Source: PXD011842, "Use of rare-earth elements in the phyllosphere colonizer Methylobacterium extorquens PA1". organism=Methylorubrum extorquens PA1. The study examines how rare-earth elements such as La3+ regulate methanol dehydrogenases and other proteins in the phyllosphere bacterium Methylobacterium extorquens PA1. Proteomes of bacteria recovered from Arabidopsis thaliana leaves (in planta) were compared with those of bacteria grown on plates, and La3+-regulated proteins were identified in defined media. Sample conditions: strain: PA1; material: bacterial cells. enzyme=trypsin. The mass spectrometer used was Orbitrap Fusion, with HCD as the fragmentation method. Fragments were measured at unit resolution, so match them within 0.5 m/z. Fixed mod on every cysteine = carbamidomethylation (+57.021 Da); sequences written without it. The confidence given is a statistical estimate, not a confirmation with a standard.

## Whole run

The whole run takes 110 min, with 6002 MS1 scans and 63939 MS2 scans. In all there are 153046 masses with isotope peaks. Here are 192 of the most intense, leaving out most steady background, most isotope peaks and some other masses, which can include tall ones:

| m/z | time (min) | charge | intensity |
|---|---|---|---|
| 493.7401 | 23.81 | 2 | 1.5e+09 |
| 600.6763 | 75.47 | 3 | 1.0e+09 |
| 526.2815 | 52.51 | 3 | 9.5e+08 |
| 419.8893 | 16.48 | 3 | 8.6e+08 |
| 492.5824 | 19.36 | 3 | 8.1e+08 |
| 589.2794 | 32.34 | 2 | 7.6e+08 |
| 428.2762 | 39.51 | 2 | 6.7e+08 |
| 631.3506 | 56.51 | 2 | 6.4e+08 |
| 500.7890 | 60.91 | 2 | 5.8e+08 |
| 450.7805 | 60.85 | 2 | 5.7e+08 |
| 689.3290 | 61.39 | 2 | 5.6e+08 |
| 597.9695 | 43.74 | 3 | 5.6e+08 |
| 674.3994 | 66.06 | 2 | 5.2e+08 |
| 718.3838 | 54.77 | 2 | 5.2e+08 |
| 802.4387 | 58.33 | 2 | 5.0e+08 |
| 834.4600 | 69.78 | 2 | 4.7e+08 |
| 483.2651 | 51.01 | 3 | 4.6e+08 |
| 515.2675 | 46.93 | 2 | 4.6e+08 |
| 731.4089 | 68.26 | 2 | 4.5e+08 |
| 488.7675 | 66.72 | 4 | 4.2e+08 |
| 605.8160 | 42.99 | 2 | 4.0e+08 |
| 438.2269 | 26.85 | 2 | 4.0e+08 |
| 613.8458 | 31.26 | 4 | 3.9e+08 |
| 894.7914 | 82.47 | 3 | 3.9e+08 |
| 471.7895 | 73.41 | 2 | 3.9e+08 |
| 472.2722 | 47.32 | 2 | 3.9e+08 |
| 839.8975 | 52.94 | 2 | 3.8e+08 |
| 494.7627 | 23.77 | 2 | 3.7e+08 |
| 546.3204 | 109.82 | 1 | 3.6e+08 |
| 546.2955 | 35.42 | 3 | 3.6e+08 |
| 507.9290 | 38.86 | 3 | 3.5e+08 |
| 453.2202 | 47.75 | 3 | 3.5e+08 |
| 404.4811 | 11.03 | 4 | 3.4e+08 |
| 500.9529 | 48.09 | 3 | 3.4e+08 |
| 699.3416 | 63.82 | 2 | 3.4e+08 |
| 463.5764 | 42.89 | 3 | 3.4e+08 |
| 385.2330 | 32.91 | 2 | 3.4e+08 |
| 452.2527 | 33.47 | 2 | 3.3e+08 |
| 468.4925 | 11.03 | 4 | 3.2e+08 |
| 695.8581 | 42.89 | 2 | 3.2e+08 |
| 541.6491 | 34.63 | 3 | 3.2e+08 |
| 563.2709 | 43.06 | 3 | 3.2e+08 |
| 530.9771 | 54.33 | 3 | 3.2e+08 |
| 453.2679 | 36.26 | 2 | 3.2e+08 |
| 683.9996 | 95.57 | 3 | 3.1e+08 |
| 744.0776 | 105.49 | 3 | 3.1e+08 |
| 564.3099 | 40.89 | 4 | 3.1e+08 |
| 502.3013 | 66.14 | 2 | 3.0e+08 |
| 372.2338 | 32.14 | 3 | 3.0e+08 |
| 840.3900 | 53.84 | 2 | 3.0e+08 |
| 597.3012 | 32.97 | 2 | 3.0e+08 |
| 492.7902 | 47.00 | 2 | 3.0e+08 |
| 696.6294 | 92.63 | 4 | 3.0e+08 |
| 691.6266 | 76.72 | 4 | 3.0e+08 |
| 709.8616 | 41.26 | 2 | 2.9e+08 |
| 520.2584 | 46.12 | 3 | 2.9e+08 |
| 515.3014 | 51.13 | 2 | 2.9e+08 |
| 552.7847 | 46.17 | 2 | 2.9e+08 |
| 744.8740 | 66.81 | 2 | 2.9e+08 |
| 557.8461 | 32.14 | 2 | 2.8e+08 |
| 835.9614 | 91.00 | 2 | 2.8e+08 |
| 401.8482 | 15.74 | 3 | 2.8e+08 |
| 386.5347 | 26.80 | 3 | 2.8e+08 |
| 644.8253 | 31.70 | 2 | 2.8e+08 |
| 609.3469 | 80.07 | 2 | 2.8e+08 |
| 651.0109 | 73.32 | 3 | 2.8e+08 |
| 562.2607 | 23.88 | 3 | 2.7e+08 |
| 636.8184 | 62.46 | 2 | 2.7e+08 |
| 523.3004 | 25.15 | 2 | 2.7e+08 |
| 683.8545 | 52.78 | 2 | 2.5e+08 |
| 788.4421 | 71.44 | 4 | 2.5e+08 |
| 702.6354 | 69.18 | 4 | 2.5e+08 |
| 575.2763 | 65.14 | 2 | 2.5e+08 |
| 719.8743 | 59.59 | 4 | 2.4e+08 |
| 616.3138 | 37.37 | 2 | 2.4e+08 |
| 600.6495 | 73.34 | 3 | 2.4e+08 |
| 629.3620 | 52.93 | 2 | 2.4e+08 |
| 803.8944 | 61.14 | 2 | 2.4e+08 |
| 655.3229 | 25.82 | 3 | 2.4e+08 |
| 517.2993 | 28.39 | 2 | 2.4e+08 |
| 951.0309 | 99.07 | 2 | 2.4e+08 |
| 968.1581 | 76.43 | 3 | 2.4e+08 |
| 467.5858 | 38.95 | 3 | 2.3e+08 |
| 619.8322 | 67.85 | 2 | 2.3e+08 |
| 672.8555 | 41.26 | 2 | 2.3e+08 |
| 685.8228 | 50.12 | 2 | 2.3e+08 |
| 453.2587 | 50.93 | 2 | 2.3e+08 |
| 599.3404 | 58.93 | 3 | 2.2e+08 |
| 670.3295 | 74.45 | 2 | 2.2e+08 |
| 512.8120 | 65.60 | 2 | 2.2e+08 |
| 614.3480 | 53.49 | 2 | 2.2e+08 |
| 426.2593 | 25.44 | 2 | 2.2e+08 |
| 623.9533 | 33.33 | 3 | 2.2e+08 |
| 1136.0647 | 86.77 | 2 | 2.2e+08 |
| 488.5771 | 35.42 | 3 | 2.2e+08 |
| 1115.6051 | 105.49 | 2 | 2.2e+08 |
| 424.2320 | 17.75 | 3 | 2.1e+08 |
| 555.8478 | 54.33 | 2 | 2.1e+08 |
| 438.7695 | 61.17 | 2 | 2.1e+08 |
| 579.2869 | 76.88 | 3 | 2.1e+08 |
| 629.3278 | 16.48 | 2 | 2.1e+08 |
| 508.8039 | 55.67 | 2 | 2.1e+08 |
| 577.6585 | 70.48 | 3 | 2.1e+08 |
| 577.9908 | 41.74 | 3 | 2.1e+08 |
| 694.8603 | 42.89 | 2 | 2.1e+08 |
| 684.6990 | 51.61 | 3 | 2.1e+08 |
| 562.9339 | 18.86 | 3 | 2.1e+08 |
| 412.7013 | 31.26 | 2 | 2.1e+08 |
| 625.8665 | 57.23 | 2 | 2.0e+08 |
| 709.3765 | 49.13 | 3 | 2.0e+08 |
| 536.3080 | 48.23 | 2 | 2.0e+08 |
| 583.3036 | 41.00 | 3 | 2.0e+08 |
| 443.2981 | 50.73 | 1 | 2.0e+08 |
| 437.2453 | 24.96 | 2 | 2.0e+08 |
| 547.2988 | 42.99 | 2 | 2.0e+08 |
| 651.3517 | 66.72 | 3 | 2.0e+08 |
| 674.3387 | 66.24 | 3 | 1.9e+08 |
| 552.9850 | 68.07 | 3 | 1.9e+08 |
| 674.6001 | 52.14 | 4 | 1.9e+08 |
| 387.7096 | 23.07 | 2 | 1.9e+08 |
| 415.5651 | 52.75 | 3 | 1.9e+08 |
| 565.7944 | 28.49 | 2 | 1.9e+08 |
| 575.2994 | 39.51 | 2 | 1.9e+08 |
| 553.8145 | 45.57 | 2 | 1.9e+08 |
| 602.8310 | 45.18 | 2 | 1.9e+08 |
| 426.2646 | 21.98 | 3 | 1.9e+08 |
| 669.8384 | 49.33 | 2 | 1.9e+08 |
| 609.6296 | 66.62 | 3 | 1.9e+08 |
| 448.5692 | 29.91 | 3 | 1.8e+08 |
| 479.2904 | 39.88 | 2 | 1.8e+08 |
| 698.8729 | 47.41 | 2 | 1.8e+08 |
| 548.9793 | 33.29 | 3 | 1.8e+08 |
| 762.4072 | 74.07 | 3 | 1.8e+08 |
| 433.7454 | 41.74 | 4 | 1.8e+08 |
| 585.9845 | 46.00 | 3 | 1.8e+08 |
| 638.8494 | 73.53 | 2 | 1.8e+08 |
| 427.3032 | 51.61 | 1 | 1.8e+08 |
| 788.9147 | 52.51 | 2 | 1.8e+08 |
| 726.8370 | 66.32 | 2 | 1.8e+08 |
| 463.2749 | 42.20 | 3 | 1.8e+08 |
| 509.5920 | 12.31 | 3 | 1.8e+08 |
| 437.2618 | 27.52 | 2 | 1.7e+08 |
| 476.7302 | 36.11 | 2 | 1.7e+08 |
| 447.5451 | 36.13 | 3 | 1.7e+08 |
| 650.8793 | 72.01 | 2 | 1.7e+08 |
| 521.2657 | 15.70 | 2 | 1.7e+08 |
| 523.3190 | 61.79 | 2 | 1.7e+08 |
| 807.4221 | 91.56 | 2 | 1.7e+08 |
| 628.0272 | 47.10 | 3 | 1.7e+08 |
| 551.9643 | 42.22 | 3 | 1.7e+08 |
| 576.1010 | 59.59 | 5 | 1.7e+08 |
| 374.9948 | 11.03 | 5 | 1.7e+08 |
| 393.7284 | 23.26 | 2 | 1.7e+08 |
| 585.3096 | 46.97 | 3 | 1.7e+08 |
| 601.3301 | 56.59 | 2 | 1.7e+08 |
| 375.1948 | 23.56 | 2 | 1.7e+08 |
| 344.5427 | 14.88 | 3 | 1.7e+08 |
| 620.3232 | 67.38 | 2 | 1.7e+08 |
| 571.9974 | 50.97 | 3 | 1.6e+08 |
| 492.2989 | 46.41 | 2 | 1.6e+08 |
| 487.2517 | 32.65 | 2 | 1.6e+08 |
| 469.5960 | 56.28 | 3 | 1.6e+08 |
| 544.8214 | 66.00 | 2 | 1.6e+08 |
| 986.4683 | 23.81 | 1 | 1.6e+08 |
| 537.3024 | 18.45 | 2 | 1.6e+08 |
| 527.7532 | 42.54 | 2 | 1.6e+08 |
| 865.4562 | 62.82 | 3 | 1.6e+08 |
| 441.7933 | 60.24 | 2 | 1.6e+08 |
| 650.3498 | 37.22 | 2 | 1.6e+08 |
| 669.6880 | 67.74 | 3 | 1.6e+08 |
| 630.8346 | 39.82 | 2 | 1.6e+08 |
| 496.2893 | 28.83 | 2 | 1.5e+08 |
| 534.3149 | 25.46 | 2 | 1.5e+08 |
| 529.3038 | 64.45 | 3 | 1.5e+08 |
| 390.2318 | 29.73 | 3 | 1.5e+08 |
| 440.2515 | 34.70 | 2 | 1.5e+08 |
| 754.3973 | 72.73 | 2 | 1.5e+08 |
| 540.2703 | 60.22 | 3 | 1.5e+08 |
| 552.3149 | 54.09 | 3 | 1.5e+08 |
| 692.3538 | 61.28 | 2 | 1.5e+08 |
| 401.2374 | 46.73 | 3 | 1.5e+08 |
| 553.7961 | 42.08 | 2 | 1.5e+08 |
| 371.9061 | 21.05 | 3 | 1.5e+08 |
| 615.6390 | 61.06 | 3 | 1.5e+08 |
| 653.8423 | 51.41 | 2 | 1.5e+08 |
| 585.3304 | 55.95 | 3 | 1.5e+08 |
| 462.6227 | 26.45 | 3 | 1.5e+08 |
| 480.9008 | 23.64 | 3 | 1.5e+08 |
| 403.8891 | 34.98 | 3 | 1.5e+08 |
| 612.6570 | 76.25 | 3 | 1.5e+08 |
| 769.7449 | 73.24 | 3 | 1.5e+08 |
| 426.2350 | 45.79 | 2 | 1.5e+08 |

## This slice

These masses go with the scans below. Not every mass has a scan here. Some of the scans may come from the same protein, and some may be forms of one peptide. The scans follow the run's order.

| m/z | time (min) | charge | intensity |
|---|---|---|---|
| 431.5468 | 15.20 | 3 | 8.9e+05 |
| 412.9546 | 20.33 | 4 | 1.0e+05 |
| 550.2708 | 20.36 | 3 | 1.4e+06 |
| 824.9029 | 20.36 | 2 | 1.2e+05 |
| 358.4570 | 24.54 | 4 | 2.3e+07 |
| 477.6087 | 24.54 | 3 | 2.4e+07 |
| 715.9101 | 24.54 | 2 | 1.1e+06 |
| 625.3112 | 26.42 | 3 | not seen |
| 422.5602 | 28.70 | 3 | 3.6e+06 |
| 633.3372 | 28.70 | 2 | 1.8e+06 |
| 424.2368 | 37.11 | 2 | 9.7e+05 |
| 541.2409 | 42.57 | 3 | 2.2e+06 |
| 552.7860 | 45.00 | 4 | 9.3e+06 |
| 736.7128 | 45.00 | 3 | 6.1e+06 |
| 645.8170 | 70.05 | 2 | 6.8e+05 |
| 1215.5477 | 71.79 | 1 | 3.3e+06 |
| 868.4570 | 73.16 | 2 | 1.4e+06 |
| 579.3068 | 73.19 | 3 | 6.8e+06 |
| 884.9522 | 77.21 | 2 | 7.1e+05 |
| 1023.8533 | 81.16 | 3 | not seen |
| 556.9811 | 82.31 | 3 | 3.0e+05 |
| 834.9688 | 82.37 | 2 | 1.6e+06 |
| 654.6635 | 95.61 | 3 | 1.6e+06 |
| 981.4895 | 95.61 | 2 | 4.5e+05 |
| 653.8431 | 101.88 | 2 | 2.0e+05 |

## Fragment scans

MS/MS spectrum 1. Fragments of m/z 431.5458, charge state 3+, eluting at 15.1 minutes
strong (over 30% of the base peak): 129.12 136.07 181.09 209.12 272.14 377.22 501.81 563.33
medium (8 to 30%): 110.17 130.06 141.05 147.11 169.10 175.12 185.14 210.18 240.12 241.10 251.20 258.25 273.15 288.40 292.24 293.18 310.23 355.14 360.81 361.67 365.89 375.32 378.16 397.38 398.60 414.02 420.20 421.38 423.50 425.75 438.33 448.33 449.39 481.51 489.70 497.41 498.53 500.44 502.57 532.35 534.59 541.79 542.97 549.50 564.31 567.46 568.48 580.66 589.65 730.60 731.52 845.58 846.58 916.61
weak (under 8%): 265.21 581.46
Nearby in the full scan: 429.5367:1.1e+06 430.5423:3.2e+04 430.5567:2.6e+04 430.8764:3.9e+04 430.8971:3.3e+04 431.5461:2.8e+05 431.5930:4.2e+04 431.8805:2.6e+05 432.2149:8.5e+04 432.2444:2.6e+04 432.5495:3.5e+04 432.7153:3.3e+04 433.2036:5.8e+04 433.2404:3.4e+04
Proposed peptide: HAPAADYEKYK (prob. 0.99)
Source protein: coproporphyrinogen oxidase (hemF, A0A2N9AY61, Methylorubrum extorquens)
What each peak is: 110.17: imm. H | 129.12: y1-H2O | 136.07: imm. Y | 147.11: y1 | 181.09: a2 | 209.12: b2 | 292.24: y2-H2O | 310.23: y2 | 365.89: y5++ | 377.22: b4 | 378.16: b4 13C | 423.50: y6++ | 425.75: precursor-H2O+++ | 438.33: y3 | 448.33: b5 | 449.39: b5 13C | 542.97: y9++ | 563.33: b6 | 564.31: b6 13C | 567.46: y4 | 568.48: y4 13C | 845.58: y6 | 916.61: y7

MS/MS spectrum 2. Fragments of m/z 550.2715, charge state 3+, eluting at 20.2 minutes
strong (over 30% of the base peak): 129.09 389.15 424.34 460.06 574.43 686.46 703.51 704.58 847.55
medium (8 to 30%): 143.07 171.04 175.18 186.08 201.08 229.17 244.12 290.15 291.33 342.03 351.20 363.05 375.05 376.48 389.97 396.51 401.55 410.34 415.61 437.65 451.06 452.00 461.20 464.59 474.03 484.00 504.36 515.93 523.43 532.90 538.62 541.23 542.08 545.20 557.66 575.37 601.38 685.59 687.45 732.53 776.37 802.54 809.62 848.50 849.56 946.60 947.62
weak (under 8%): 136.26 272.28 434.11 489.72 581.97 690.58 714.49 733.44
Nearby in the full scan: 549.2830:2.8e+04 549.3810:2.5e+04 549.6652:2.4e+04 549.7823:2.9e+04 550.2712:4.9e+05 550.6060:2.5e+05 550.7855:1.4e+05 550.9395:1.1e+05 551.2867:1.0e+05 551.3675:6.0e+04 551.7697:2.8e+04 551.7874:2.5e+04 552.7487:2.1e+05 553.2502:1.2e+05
Proposed peptide: GKMKDSEAVENAVDR (prob. 0.99)
Source protein: Putative hydrolase, metallo-beta-lactamase superfamily (KEC54_06100, A0A1P8QJK5, Methylorubrum extorquens)
What each peak is: 175.18: y1 | 186.08: b2 | 272.28: y2-H2O | 290.15: y2 | 389.15: y3 | 389.97: y3 13C | 424.34: b8++ | 437.65: y8++ | 460.06: y4 | 461.20: y4 13C | 474.03: b9++ | 538.62: b10++ | 545.20: y10++ | 574.43: y5 | 575.37: y5 13C | 703.51: y6 | 704.58: y6 13C | 732.53: y13++ | 776.37: b7 | 802.54: y7 | 847.55: b8 | 848.50: b8 13C | 946.60: b9

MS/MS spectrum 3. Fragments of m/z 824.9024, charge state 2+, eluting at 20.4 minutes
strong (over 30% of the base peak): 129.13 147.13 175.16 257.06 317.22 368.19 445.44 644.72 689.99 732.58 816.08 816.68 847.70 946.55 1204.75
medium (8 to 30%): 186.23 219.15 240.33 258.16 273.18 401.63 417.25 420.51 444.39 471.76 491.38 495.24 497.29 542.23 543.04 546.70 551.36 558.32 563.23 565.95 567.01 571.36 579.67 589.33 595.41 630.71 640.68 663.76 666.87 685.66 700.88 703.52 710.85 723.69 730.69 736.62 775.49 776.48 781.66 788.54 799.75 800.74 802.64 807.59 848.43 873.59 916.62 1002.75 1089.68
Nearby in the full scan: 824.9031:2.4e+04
The same neutral mass as scan 2, at another charge and at about the same time. Recurring here: that scan's b2, b7, b8, b9, y1, y6, y7 and y13++.
Proposed peptide: GKMKDSEAVENAVDR (prob. 0.99)
Source protein: Putative hydrolase, metallo-beta-lactamase superfamily (KEC54_06100, A0A1P8QJK5, Methylorubrum extorquens)
What each peak is: 175.16: y1 | 186.23: b2 | 273.18: y2-NH3 | 317.22: b3 | 445.44: b4 | 703.52: y6 | 732.58: y13++ | 776.48: b7 | 802.64: y7 | 816.08: precursor-H2O++ | 847.70: b8 | 873.59: y8 | 946.55: b9 | 1002.75: y9 | 1089.68: y10 | 1204.75: y11

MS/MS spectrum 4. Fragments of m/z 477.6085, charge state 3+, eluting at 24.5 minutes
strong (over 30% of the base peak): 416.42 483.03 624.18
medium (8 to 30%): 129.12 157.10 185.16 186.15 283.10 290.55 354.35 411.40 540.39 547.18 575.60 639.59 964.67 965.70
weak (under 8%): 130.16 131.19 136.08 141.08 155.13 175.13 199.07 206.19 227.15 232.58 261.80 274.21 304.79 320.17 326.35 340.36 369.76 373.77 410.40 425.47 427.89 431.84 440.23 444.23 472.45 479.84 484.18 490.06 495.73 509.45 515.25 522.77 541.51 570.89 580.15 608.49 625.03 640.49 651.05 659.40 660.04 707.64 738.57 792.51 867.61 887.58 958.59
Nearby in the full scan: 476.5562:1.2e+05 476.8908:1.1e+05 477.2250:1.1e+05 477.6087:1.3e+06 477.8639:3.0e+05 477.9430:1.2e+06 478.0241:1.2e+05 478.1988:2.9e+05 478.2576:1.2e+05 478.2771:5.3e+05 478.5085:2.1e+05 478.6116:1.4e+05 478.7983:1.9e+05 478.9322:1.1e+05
Proposed peptide: LAPGKPEVVEHVR (prob. 0.99)
Source protein: Putative hydrolase, metallo-beta-lactamase superfamily (KEC54_06100, A0A1P8QJK5, Methylorubrum extorquens)
What each peak is: 185.16: b2 | 283.10: b6++ | 411.40: y3 | 416.42: y11+++ | 483.03: y8++ | 540.39: y4 | 541.51: y4 13C | 547.18: y9++ | 575.60: y10++ | 624.18: y11++ | 639.59: y5 | 640.49: y5 13C | 738.57: y6 | 792.51: b8 | 867.61: y7 | 964.67: y8 | 965.70: y8 13C

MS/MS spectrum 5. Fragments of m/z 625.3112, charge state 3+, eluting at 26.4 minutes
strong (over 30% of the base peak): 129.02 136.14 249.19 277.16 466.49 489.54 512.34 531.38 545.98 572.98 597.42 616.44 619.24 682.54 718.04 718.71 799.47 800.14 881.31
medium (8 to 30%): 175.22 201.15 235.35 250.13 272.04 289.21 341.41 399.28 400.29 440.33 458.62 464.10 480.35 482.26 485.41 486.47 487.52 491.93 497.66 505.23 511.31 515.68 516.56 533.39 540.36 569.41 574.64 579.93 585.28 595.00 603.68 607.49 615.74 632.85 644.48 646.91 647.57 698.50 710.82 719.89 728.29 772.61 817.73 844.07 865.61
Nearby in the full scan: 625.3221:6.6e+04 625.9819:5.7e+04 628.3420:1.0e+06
Proposed peptide: LYYAASDPKGGGVEHGPR (prob. 0.99)
Source protein: tRNA-specific adenosine deaminase (tadA, A0AAX3WEW2, Methylorubrum extorquens)
What each peak is: 136.14: imm. Y | 175.22: y1 | 249.19: a2 | 272.04: y2 | 277.16: b2 | 440.33: b3 | 466.49: y4 | 497.66: y10++ | 505.23: b9++ | 511.31: b4 | 545.98: y11++ | 603.68: y12++ | 646.91: y13++ | 682.54: y14++ | 718.04: y15++ | 799.47: y16++ | 865.61: y9 | 881.31: b8 or y17++

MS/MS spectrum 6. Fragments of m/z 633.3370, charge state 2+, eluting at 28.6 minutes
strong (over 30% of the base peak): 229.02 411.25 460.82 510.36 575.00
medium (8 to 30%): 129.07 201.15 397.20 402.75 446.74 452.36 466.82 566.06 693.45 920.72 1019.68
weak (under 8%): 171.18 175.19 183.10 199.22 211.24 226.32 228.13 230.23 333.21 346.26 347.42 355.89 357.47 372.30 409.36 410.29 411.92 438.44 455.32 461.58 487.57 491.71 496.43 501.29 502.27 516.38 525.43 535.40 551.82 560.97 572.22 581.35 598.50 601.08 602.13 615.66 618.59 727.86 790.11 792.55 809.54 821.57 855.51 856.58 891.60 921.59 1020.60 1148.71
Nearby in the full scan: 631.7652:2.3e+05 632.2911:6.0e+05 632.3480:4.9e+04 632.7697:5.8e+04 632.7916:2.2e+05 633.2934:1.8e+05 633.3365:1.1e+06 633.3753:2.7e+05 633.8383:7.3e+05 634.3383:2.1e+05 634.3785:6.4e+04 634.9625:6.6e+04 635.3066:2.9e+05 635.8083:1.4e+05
Proposed peptide: KPACHVQVVEV (prob. 0.98)
Source protein: Putative hydrolase, metallo-beta-lactamase superfamily (KEC54_06100, A0A1P8QJK5, Methylorubrum extorquens)
What each peak is: 226.32: b2 | 346.26: y3 | 411.25: b7++ | 460.82: b8++ | 510.36: b9++ | 566.06: b10-H2O++ | 575.00: b10++ | 693.45: b6 | 792.55: y7-NH3 | 809.54: y7 | 821.57: b7 | 920.72: b8 | 921.59: b8 13C | 1019.68: b9 | 1020.60: b9 13C | 1148.71: b10

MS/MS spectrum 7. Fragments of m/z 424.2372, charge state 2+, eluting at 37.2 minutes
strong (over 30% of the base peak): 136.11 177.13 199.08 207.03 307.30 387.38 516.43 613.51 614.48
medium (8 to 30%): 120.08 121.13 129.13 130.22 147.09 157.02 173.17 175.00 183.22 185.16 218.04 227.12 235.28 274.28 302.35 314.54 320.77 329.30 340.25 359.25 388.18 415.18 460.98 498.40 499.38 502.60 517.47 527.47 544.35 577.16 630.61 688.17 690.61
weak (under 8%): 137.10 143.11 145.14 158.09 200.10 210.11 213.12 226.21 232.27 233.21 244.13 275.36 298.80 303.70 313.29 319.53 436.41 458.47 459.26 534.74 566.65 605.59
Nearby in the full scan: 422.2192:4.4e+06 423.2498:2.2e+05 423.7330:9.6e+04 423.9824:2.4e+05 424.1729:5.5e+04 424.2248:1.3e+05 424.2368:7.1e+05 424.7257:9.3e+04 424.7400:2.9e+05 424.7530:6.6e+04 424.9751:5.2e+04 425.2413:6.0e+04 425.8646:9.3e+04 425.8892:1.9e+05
Proposed peptide: AYPEIVR (prob. 0.80); other (prob. 0.20)
Source protein: coproporphyrinogen oxidase (hemF, A0A2N9AY61, Methylorubrum extorquens), if the peptide is right
What each peak is: 136.11: imm. Y | 235.28: b2 | 274.28: y2 | 307.30: y5++ | 387.38: y3 | 498.40: y4-H2O | 499.38: y4-NH3 | 516.43: y4 | 613.51: y5 | 614.48: y5 13C

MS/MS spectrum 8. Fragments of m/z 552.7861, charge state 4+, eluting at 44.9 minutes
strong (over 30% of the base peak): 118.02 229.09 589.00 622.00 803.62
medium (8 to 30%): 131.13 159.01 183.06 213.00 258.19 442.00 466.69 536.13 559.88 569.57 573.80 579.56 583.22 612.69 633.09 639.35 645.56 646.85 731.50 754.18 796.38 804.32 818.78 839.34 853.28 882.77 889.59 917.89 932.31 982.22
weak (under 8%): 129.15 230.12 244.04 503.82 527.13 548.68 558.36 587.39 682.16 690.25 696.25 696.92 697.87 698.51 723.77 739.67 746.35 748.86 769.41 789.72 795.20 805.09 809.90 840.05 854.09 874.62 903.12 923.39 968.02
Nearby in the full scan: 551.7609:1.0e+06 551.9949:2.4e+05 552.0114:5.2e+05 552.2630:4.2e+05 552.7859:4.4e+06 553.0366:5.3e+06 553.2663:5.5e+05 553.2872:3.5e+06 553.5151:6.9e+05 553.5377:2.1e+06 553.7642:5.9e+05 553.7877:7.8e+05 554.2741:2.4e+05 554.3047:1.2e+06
Proposed peptide: SAVNEAWGKKPACHVQVVEV (prob. 0.99)
Source protein: Putative hydrolase, metallo-beta-lactamase superfamily (KEC54_06100, A0A1P8QJK5, Methylorubrum extorquens)
What each peak is: 118.02: y1 | 131.13: a2 | 229.09: y2-H2O | 258.19: b3 | 536.13: b10++ | 569.57: y10++ | 589.00: b16+++ | 622.00: b17+++ | 818.78: b15++ or y14++ | 882.77: b16++ | 932.31: b17++

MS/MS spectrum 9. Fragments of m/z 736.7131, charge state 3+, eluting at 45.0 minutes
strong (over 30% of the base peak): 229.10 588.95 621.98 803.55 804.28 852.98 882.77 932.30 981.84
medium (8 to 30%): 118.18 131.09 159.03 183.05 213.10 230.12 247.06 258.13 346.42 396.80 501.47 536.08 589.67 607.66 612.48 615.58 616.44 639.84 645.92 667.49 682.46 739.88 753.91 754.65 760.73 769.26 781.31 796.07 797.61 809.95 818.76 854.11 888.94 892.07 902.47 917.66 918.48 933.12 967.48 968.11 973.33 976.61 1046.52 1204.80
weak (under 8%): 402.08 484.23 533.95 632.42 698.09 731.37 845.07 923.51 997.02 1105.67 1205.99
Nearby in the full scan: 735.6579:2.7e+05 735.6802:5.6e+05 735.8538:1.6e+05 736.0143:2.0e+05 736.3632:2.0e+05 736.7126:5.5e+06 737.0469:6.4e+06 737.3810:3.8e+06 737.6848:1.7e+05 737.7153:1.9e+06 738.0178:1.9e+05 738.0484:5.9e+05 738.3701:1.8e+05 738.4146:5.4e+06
The same neutral mass as scan 8, at another charge and at about the same time. The peaks in common include that scan's b3, b16++, b16+++, b17++, b17+++ and y1.
Proposed peptide: SAVNEAWGKKPACHVQVVEV (prob. 0.99)
Source protein: Putative hydrolase, metallo-beta-lactamase superfamily (KEC54_06100, A0A1P8QJK5, Methylorubrum extorquens)
What each peak is: 118.18: y1 | 131.09: a2 | 247.06: y2 | 258.13: b3 | 346.42: y3 | 484.23: b5-NH3 | 501.47: b5 | 588.95: b16+++ | 621.98: b17+++ | 769.26: b14++ | 882.77: b16++ | 932.30: b17++ | 981.84: b18++ | 1046.52: b19++

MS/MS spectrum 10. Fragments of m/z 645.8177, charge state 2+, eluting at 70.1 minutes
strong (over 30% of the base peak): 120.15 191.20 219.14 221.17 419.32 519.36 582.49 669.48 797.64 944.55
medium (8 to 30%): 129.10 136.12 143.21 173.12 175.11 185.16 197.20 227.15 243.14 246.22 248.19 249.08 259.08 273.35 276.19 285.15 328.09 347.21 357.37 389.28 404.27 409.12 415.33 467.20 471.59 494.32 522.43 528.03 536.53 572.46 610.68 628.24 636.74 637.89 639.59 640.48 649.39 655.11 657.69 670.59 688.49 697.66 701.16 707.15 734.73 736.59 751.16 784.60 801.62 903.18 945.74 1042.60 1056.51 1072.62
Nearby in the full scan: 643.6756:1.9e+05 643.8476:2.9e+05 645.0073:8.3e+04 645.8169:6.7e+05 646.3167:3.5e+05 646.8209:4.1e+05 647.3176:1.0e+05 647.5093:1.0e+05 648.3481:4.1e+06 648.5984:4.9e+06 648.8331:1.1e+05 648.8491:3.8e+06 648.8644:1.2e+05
Proposed peptide: AFQFQSYPFR (prob. 0.99)
Source protein: L,D-TPase catalytic domain-containing protein (TK0001_0471, A0A2N9AIC9, Methylorubrum extorquens)
What each peak is: 120.15: imm. F | 136.12: imm. Y | 175.11: y1 | 191.20: a2 | 219.14: b2 | 347.21: b3 | 419.32: y3 | 494.32: b4 | 582.49: y4 | 636.74: precursor-H2O++ | 669.48: y5 | 670.59: y5 13C | 797.64: y6 | 944.55: y7 | 945.74: y7 13C | 1072.62: y8

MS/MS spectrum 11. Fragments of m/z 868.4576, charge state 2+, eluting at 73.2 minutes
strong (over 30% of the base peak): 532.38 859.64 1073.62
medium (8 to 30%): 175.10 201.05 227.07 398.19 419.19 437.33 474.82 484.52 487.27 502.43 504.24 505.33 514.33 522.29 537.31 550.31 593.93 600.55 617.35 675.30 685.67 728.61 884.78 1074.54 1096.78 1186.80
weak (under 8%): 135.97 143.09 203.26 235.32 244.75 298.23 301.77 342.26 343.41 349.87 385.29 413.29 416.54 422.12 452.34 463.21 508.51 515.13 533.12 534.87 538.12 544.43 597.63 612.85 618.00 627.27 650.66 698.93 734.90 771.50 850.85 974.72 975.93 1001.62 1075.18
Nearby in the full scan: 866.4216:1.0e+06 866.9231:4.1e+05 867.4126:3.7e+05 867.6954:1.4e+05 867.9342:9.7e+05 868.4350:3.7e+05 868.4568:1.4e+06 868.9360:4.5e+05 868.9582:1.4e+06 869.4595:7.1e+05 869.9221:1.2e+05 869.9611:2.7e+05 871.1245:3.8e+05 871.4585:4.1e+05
Proposed peptide: SFDSIIPTMAEQIRK (prob. 0.99)
Source protein: DUF2059 domain-containing protein (BK022_12715, A0A1S1P3X1, Methylorubrum extorquens)
What each peak is: 235.32: b2 | 416.54: y3 | 419.19: b4-H2O | 437.33: b4 | 522.29: a5 | 532.38: b5-H2O | 537.31: y9++ | 544.43: y4 | 550.31: b5 | 593.93: y10++ | 650.66: y11++ | 859.64: precursor-H2O++ | 974.72: b9-H2O | 1073.62: y9 | 1074.54: y9 13C | 1186.80: y10

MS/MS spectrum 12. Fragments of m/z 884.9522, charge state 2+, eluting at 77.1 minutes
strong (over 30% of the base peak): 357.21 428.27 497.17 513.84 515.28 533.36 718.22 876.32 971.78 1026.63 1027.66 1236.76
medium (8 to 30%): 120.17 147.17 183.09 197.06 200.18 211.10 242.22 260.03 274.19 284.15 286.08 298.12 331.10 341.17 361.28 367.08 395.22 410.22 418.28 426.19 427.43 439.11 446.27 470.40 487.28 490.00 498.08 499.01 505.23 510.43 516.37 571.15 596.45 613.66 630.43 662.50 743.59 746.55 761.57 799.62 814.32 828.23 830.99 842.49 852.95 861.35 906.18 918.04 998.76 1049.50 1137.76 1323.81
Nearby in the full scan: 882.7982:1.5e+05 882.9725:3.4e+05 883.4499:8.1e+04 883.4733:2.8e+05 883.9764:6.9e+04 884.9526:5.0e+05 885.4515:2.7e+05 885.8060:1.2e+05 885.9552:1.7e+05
Proposed peptide: SDATASPLPSPDDLAALK (prob. 0.99)
Source protein: coproporphyrinogen oxidase (hemF, A0A2N9AY61, Methylorubrum extorquens)
What each peak is: 147.17: y1 | 242.22: y2-H2O | 274.19: b3 | 357.21: b4-H2O | 418.28: a5 | 428.27: b5-H2O | 446.27: b5 | 513.84: y10++ | 515.28: b6-H2O | 516.37: b6-H2O 13C | 533.36: b6 | 630.43: y6 or b7 | 662.50: y13++ | 842.49: y8 | 876.32: precursor-H2O++ | 1026.63: y10 | 1027.66: y10 13C | 1236.76: y12 | 1323.81: y13

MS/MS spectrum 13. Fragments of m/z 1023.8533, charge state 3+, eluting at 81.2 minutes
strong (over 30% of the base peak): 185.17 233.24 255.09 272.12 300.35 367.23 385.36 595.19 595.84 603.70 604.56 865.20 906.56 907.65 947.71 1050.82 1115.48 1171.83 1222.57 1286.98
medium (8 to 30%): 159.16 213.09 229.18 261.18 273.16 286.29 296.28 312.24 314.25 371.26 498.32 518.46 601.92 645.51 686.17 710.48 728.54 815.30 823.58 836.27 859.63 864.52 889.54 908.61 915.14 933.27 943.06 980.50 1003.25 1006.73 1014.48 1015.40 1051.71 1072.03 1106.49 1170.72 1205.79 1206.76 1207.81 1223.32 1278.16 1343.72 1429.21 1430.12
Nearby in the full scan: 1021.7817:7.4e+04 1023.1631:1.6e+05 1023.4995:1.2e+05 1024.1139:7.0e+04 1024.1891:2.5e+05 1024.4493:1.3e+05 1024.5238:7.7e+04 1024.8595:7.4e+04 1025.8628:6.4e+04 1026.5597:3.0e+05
Proposed peptide: IVTALETLEAEATGPFHPDAPKEAGTFEK (prob. 0.99)
Source protein: coproporphyrinogen oxidase (hemF, A0A2N9AY61, Methylorubrum extorquens)
What each peak is: 185.17: a2 | 213.09: b2 | 286.29: a3 | 296.28: b3-H2O | 314.25: b3 | 367.23: b4-H2O | 385.36: b4 | 498.32: b5 | 645.51: y12++ | 710.48: b7-H2O | 728.54: b7 | 815.30: y23+++ | 823.58: b8-H2O | 836.27: y15++ | 864.52: y16++ | 915.14: y17++ | 1015.40: y19++ | 1050.82: y20++ | 1072.03: b21-H2O++ | 1115.48: y21++ | 1170.72: b11 | 1171.83: y22++ | 1222.57: y23++ | 1286.98: y24++ | 1429.21: y27++

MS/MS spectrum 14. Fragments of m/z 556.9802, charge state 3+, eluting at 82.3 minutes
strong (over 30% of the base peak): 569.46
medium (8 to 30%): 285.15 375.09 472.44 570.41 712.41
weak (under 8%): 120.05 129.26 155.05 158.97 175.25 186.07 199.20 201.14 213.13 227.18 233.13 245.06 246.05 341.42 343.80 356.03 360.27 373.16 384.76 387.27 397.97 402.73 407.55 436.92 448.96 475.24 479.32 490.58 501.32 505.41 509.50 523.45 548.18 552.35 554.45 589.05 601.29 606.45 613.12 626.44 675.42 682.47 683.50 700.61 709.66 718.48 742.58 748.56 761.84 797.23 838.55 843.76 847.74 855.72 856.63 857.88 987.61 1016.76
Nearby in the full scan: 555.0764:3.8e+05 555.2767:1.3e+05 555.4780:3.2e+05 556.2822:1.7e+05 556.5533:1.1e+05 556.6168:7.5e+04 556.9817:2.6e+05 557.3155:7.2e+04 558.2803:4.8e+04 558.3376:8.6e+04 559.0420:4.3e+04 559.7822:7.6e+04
Proposed peptide: TGGNVASILSSLPPTVR (prob. 0.99)
Source protein: coproporphyrinogen oxidase (hemF, A0A2N9AY61, Methylorubrum extorquens)
What each peak is: 175.25: y1 | 285.15: y5++ | 375.09: y3 | 472.44: y4 | 569.46: y5 | 570.41: y5 13C | 856.63: y8 | 987.61: b11

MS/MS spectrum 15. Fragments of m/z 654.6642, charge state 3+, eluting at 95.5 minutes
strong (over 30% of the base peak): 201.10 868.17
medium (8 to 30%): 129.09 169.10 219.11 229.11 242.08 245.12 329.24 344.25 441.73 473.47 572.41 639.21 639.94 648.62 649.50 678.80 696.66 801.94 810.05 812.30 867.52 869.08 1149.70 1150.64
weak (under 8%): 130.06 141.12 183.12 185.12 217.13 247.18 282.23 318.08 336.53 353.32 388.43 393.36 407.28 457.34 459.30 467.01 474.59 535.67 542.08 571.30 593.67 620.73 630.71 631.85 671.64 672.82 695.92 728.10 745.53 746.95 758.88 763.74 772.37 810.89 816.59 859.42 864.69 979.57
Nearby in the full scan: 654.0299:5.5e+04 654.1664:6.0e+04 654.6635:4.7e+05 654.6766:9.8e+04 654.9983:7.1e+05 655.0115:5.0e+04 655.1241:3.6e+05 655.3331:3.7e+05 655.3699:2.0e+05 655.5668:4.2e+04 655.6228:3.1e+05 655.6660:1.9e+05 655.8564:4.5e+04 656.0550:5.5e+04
Proposed peptide: DLDEVLKGLDSEMELQK (prob. 0.99)
Source protein: DUF2059 domain-containing protein (BK022_12715, A0A1S1P3X1, Methylorubrum extorquens)
What each peak is: 201.10: a2 | 229.11: b2 | 344.25: b3 | 388.43: y3 | 473.47: b4 | 572.41: b5 | 593.67: b11++ | 639.21: y11++ | 648.62: y5 | 695.92: y12++ | 745.53: y13++ | 810.05: y14++ | 864.69: y7 | 867.52: y15++ | 979.57: y8 | 1149.70: y10

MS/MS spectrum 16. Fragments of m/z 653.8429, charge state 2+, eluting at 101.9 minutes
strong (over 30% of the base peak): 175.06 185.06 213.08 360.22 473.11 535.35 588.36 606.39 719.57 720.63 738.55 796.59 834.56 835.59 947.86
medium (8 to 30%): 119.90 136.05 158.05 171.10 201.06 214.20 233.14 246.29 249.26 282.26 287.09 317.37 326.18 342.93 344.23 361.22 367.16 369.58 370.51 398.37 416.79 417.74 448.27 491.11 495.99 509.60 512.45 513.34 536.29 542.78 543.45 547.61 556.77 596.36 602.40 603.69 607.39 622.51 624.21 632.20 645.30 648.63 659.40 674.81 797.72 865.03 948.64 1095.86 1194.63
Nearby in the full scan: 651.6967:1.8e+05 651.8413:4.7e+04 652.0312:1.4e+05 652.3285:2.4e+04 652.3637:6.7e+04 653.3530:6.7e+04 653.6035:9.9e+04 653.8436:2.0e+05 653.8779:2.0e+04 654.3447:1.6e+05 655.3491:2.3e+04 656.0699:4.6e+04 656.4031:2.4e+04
Proposed peptide: PDFLDLAFAAAR (prob. 0.99)
Source protein: tRNA-specific adenosine deaminase (tadA, A0AAX3WEW2, Methylorubrum extorquens)
What each peak is: 119.90: imm. F | 158.05: y1-NH3 | 175.06: y1 | 185.06: a2 | 213.08: b2 | 246.29: y2 | 317.37: y3 | 360.22: b3 | 361.22: b3 13C | 473.11: b4 | 535.35: y5 | 536.29: y5 13C | 588.36: b5 | 606.39: y6 | 607.39: y6 13C | 719.57: y7 | 720.63: y7 13C | 834.56: y8 | 947.86: y9

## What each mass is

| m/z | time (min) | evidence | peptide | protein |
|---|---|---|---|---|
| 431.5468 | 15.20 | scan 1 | HAPAADYEKYK | hemF |
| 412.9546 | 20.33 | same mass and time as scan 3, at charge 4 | GKMKDSEAVENAVDR | Putative hydrolase, metallo-beta-lactamase superfamily (A0A1P8QJK5) |
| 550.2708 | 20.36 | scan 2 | GKMKDSEAVENAVDR | Putative hydrolase, metallo-beta-lactamase superfamily (A0A1P8QJK5) |
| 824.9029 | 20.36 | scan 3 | GKMKDSEAVENAVDR | Putative hydrolase, metallo-beta-lactamase superfamily (A0A1P8QJK5) |
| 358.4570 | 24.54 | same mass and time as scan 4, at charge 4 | LAPGKPEVVEHVR | Putative hydrolase, metallo-beta-lactamase superfamily (A0A1P8QJK5) |
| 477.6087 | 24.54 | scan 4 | LAPGKPEVVEHVR | Putative hydrolase, metallo-beta-lactamase superfamily (A0A1P8QJK5) |
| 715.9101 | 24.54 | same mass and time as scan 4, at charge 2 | LAPGKPEVVEHVR | Putative hydrolase, metallo-beta-lactamase superfamily (A0A1P8QJK5) |
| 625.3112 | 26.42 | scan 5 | LYYAASDPKGGGVEHGPR | tadA |
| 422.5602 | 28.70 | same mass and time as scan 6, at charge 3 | KPACHVQVVEV | Putative hydrolase, metallo-beta-lactamase superfamily (A0A1P8QJK5) |
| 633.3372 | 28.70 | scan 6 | KPACHVQVVEV | Putative hydrolase, metallo-beta-lactamase superfamily (A0A1P8QJK5) |
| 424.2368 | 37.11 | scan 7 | AYPEIVR (uncertain) | hemF, if the peptide is right |
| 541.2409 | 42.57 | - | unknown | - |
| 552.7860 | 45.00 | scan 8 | SAVNEAWGKKPACHVQVVEV | Putative hydrolase, metallo-beta-lactamase superfamily (A0A1P8QJK5) |
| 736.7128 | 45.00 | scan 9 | SAVNEAWGKKPACHVQVVEV | Putative hydrolase, metallo-beta-lactamase superfamily (A0A1P8QJK5) |
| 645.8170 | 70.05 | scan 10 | AFQFQSYPFR | L,D-TPase catalytic domain-containing protein (A0A2N9AIC9) |
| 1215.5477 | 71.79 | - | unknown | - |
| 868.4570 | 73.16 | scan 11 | SFDSIIPTMAEQIRK | DUF2059 domain-containing protein (A0A1S1P3X1) |
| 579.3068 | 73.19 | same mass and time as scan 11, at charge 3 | SFDSIIPTMAEQIRK | DUF2059 domain-containing protein (A0A1S1P3X1) |
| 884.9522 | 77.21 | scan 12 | SDATASPLPSPDDLAALK | hemF |
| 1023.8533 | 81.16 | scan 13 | IVTALETLEAEATGPFHPDAPKEAGTFEK | hemF |
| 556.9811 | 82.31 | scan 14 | TGGNVASILSSLPPTVR | hemF |
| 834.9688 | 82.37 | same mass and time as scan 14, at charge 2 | TGGNVASILSSLPPTVR | hemF |
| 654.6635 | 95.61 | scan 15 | DLDEVLKGLDSEMELQK | DUF2059 domain-containing protein (A0A1S1P3X1) |
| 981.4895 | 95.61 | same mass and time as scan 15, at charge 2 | DLDEVLKGLDSEMELQK | DUF2059 domain-containing protein (A0A1S1P3X1) |
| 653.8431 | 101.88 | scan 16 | PDFLDLAFAAAR | tadA |

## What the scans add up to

- Scans 1, 12, 13 and 14: 4 peptides of coproporphyrinogen oxidase (hemF, A0A2N9AY61, Methylorubrum extorquens). These scans cover residues 2-19, 33-61, 186-196 and 289-305 of its 307 residues. Scan 7 may belong here too.
- Scans 2, 3, 4, 6, 8 and 9: 4 peptides of Putative hydrolase, metallo-beta-lactamase superfamily (KEC54_06100, A0A1P8QJK5, Methylorubrum extorquens). These scans cover residues 426-438, 520-534 and 538-557 of its 557 residues.
- Scans 5 and 16: 2 peptides of tRNA-specific adenosine deaminase (tadA, A0AAX3WEW2, Methylorubrum extorquens). These scans cover residues 2-13 and 95-112 of its 147 residues.
- Scans 11 and 15: 2 peptides of DUF2059 domain-containing protein (BK022_12715, A0A1S1P3X1, Methylorubrum extorquens). These scans cover residues 80-94 and 105-121 of its 198 residues.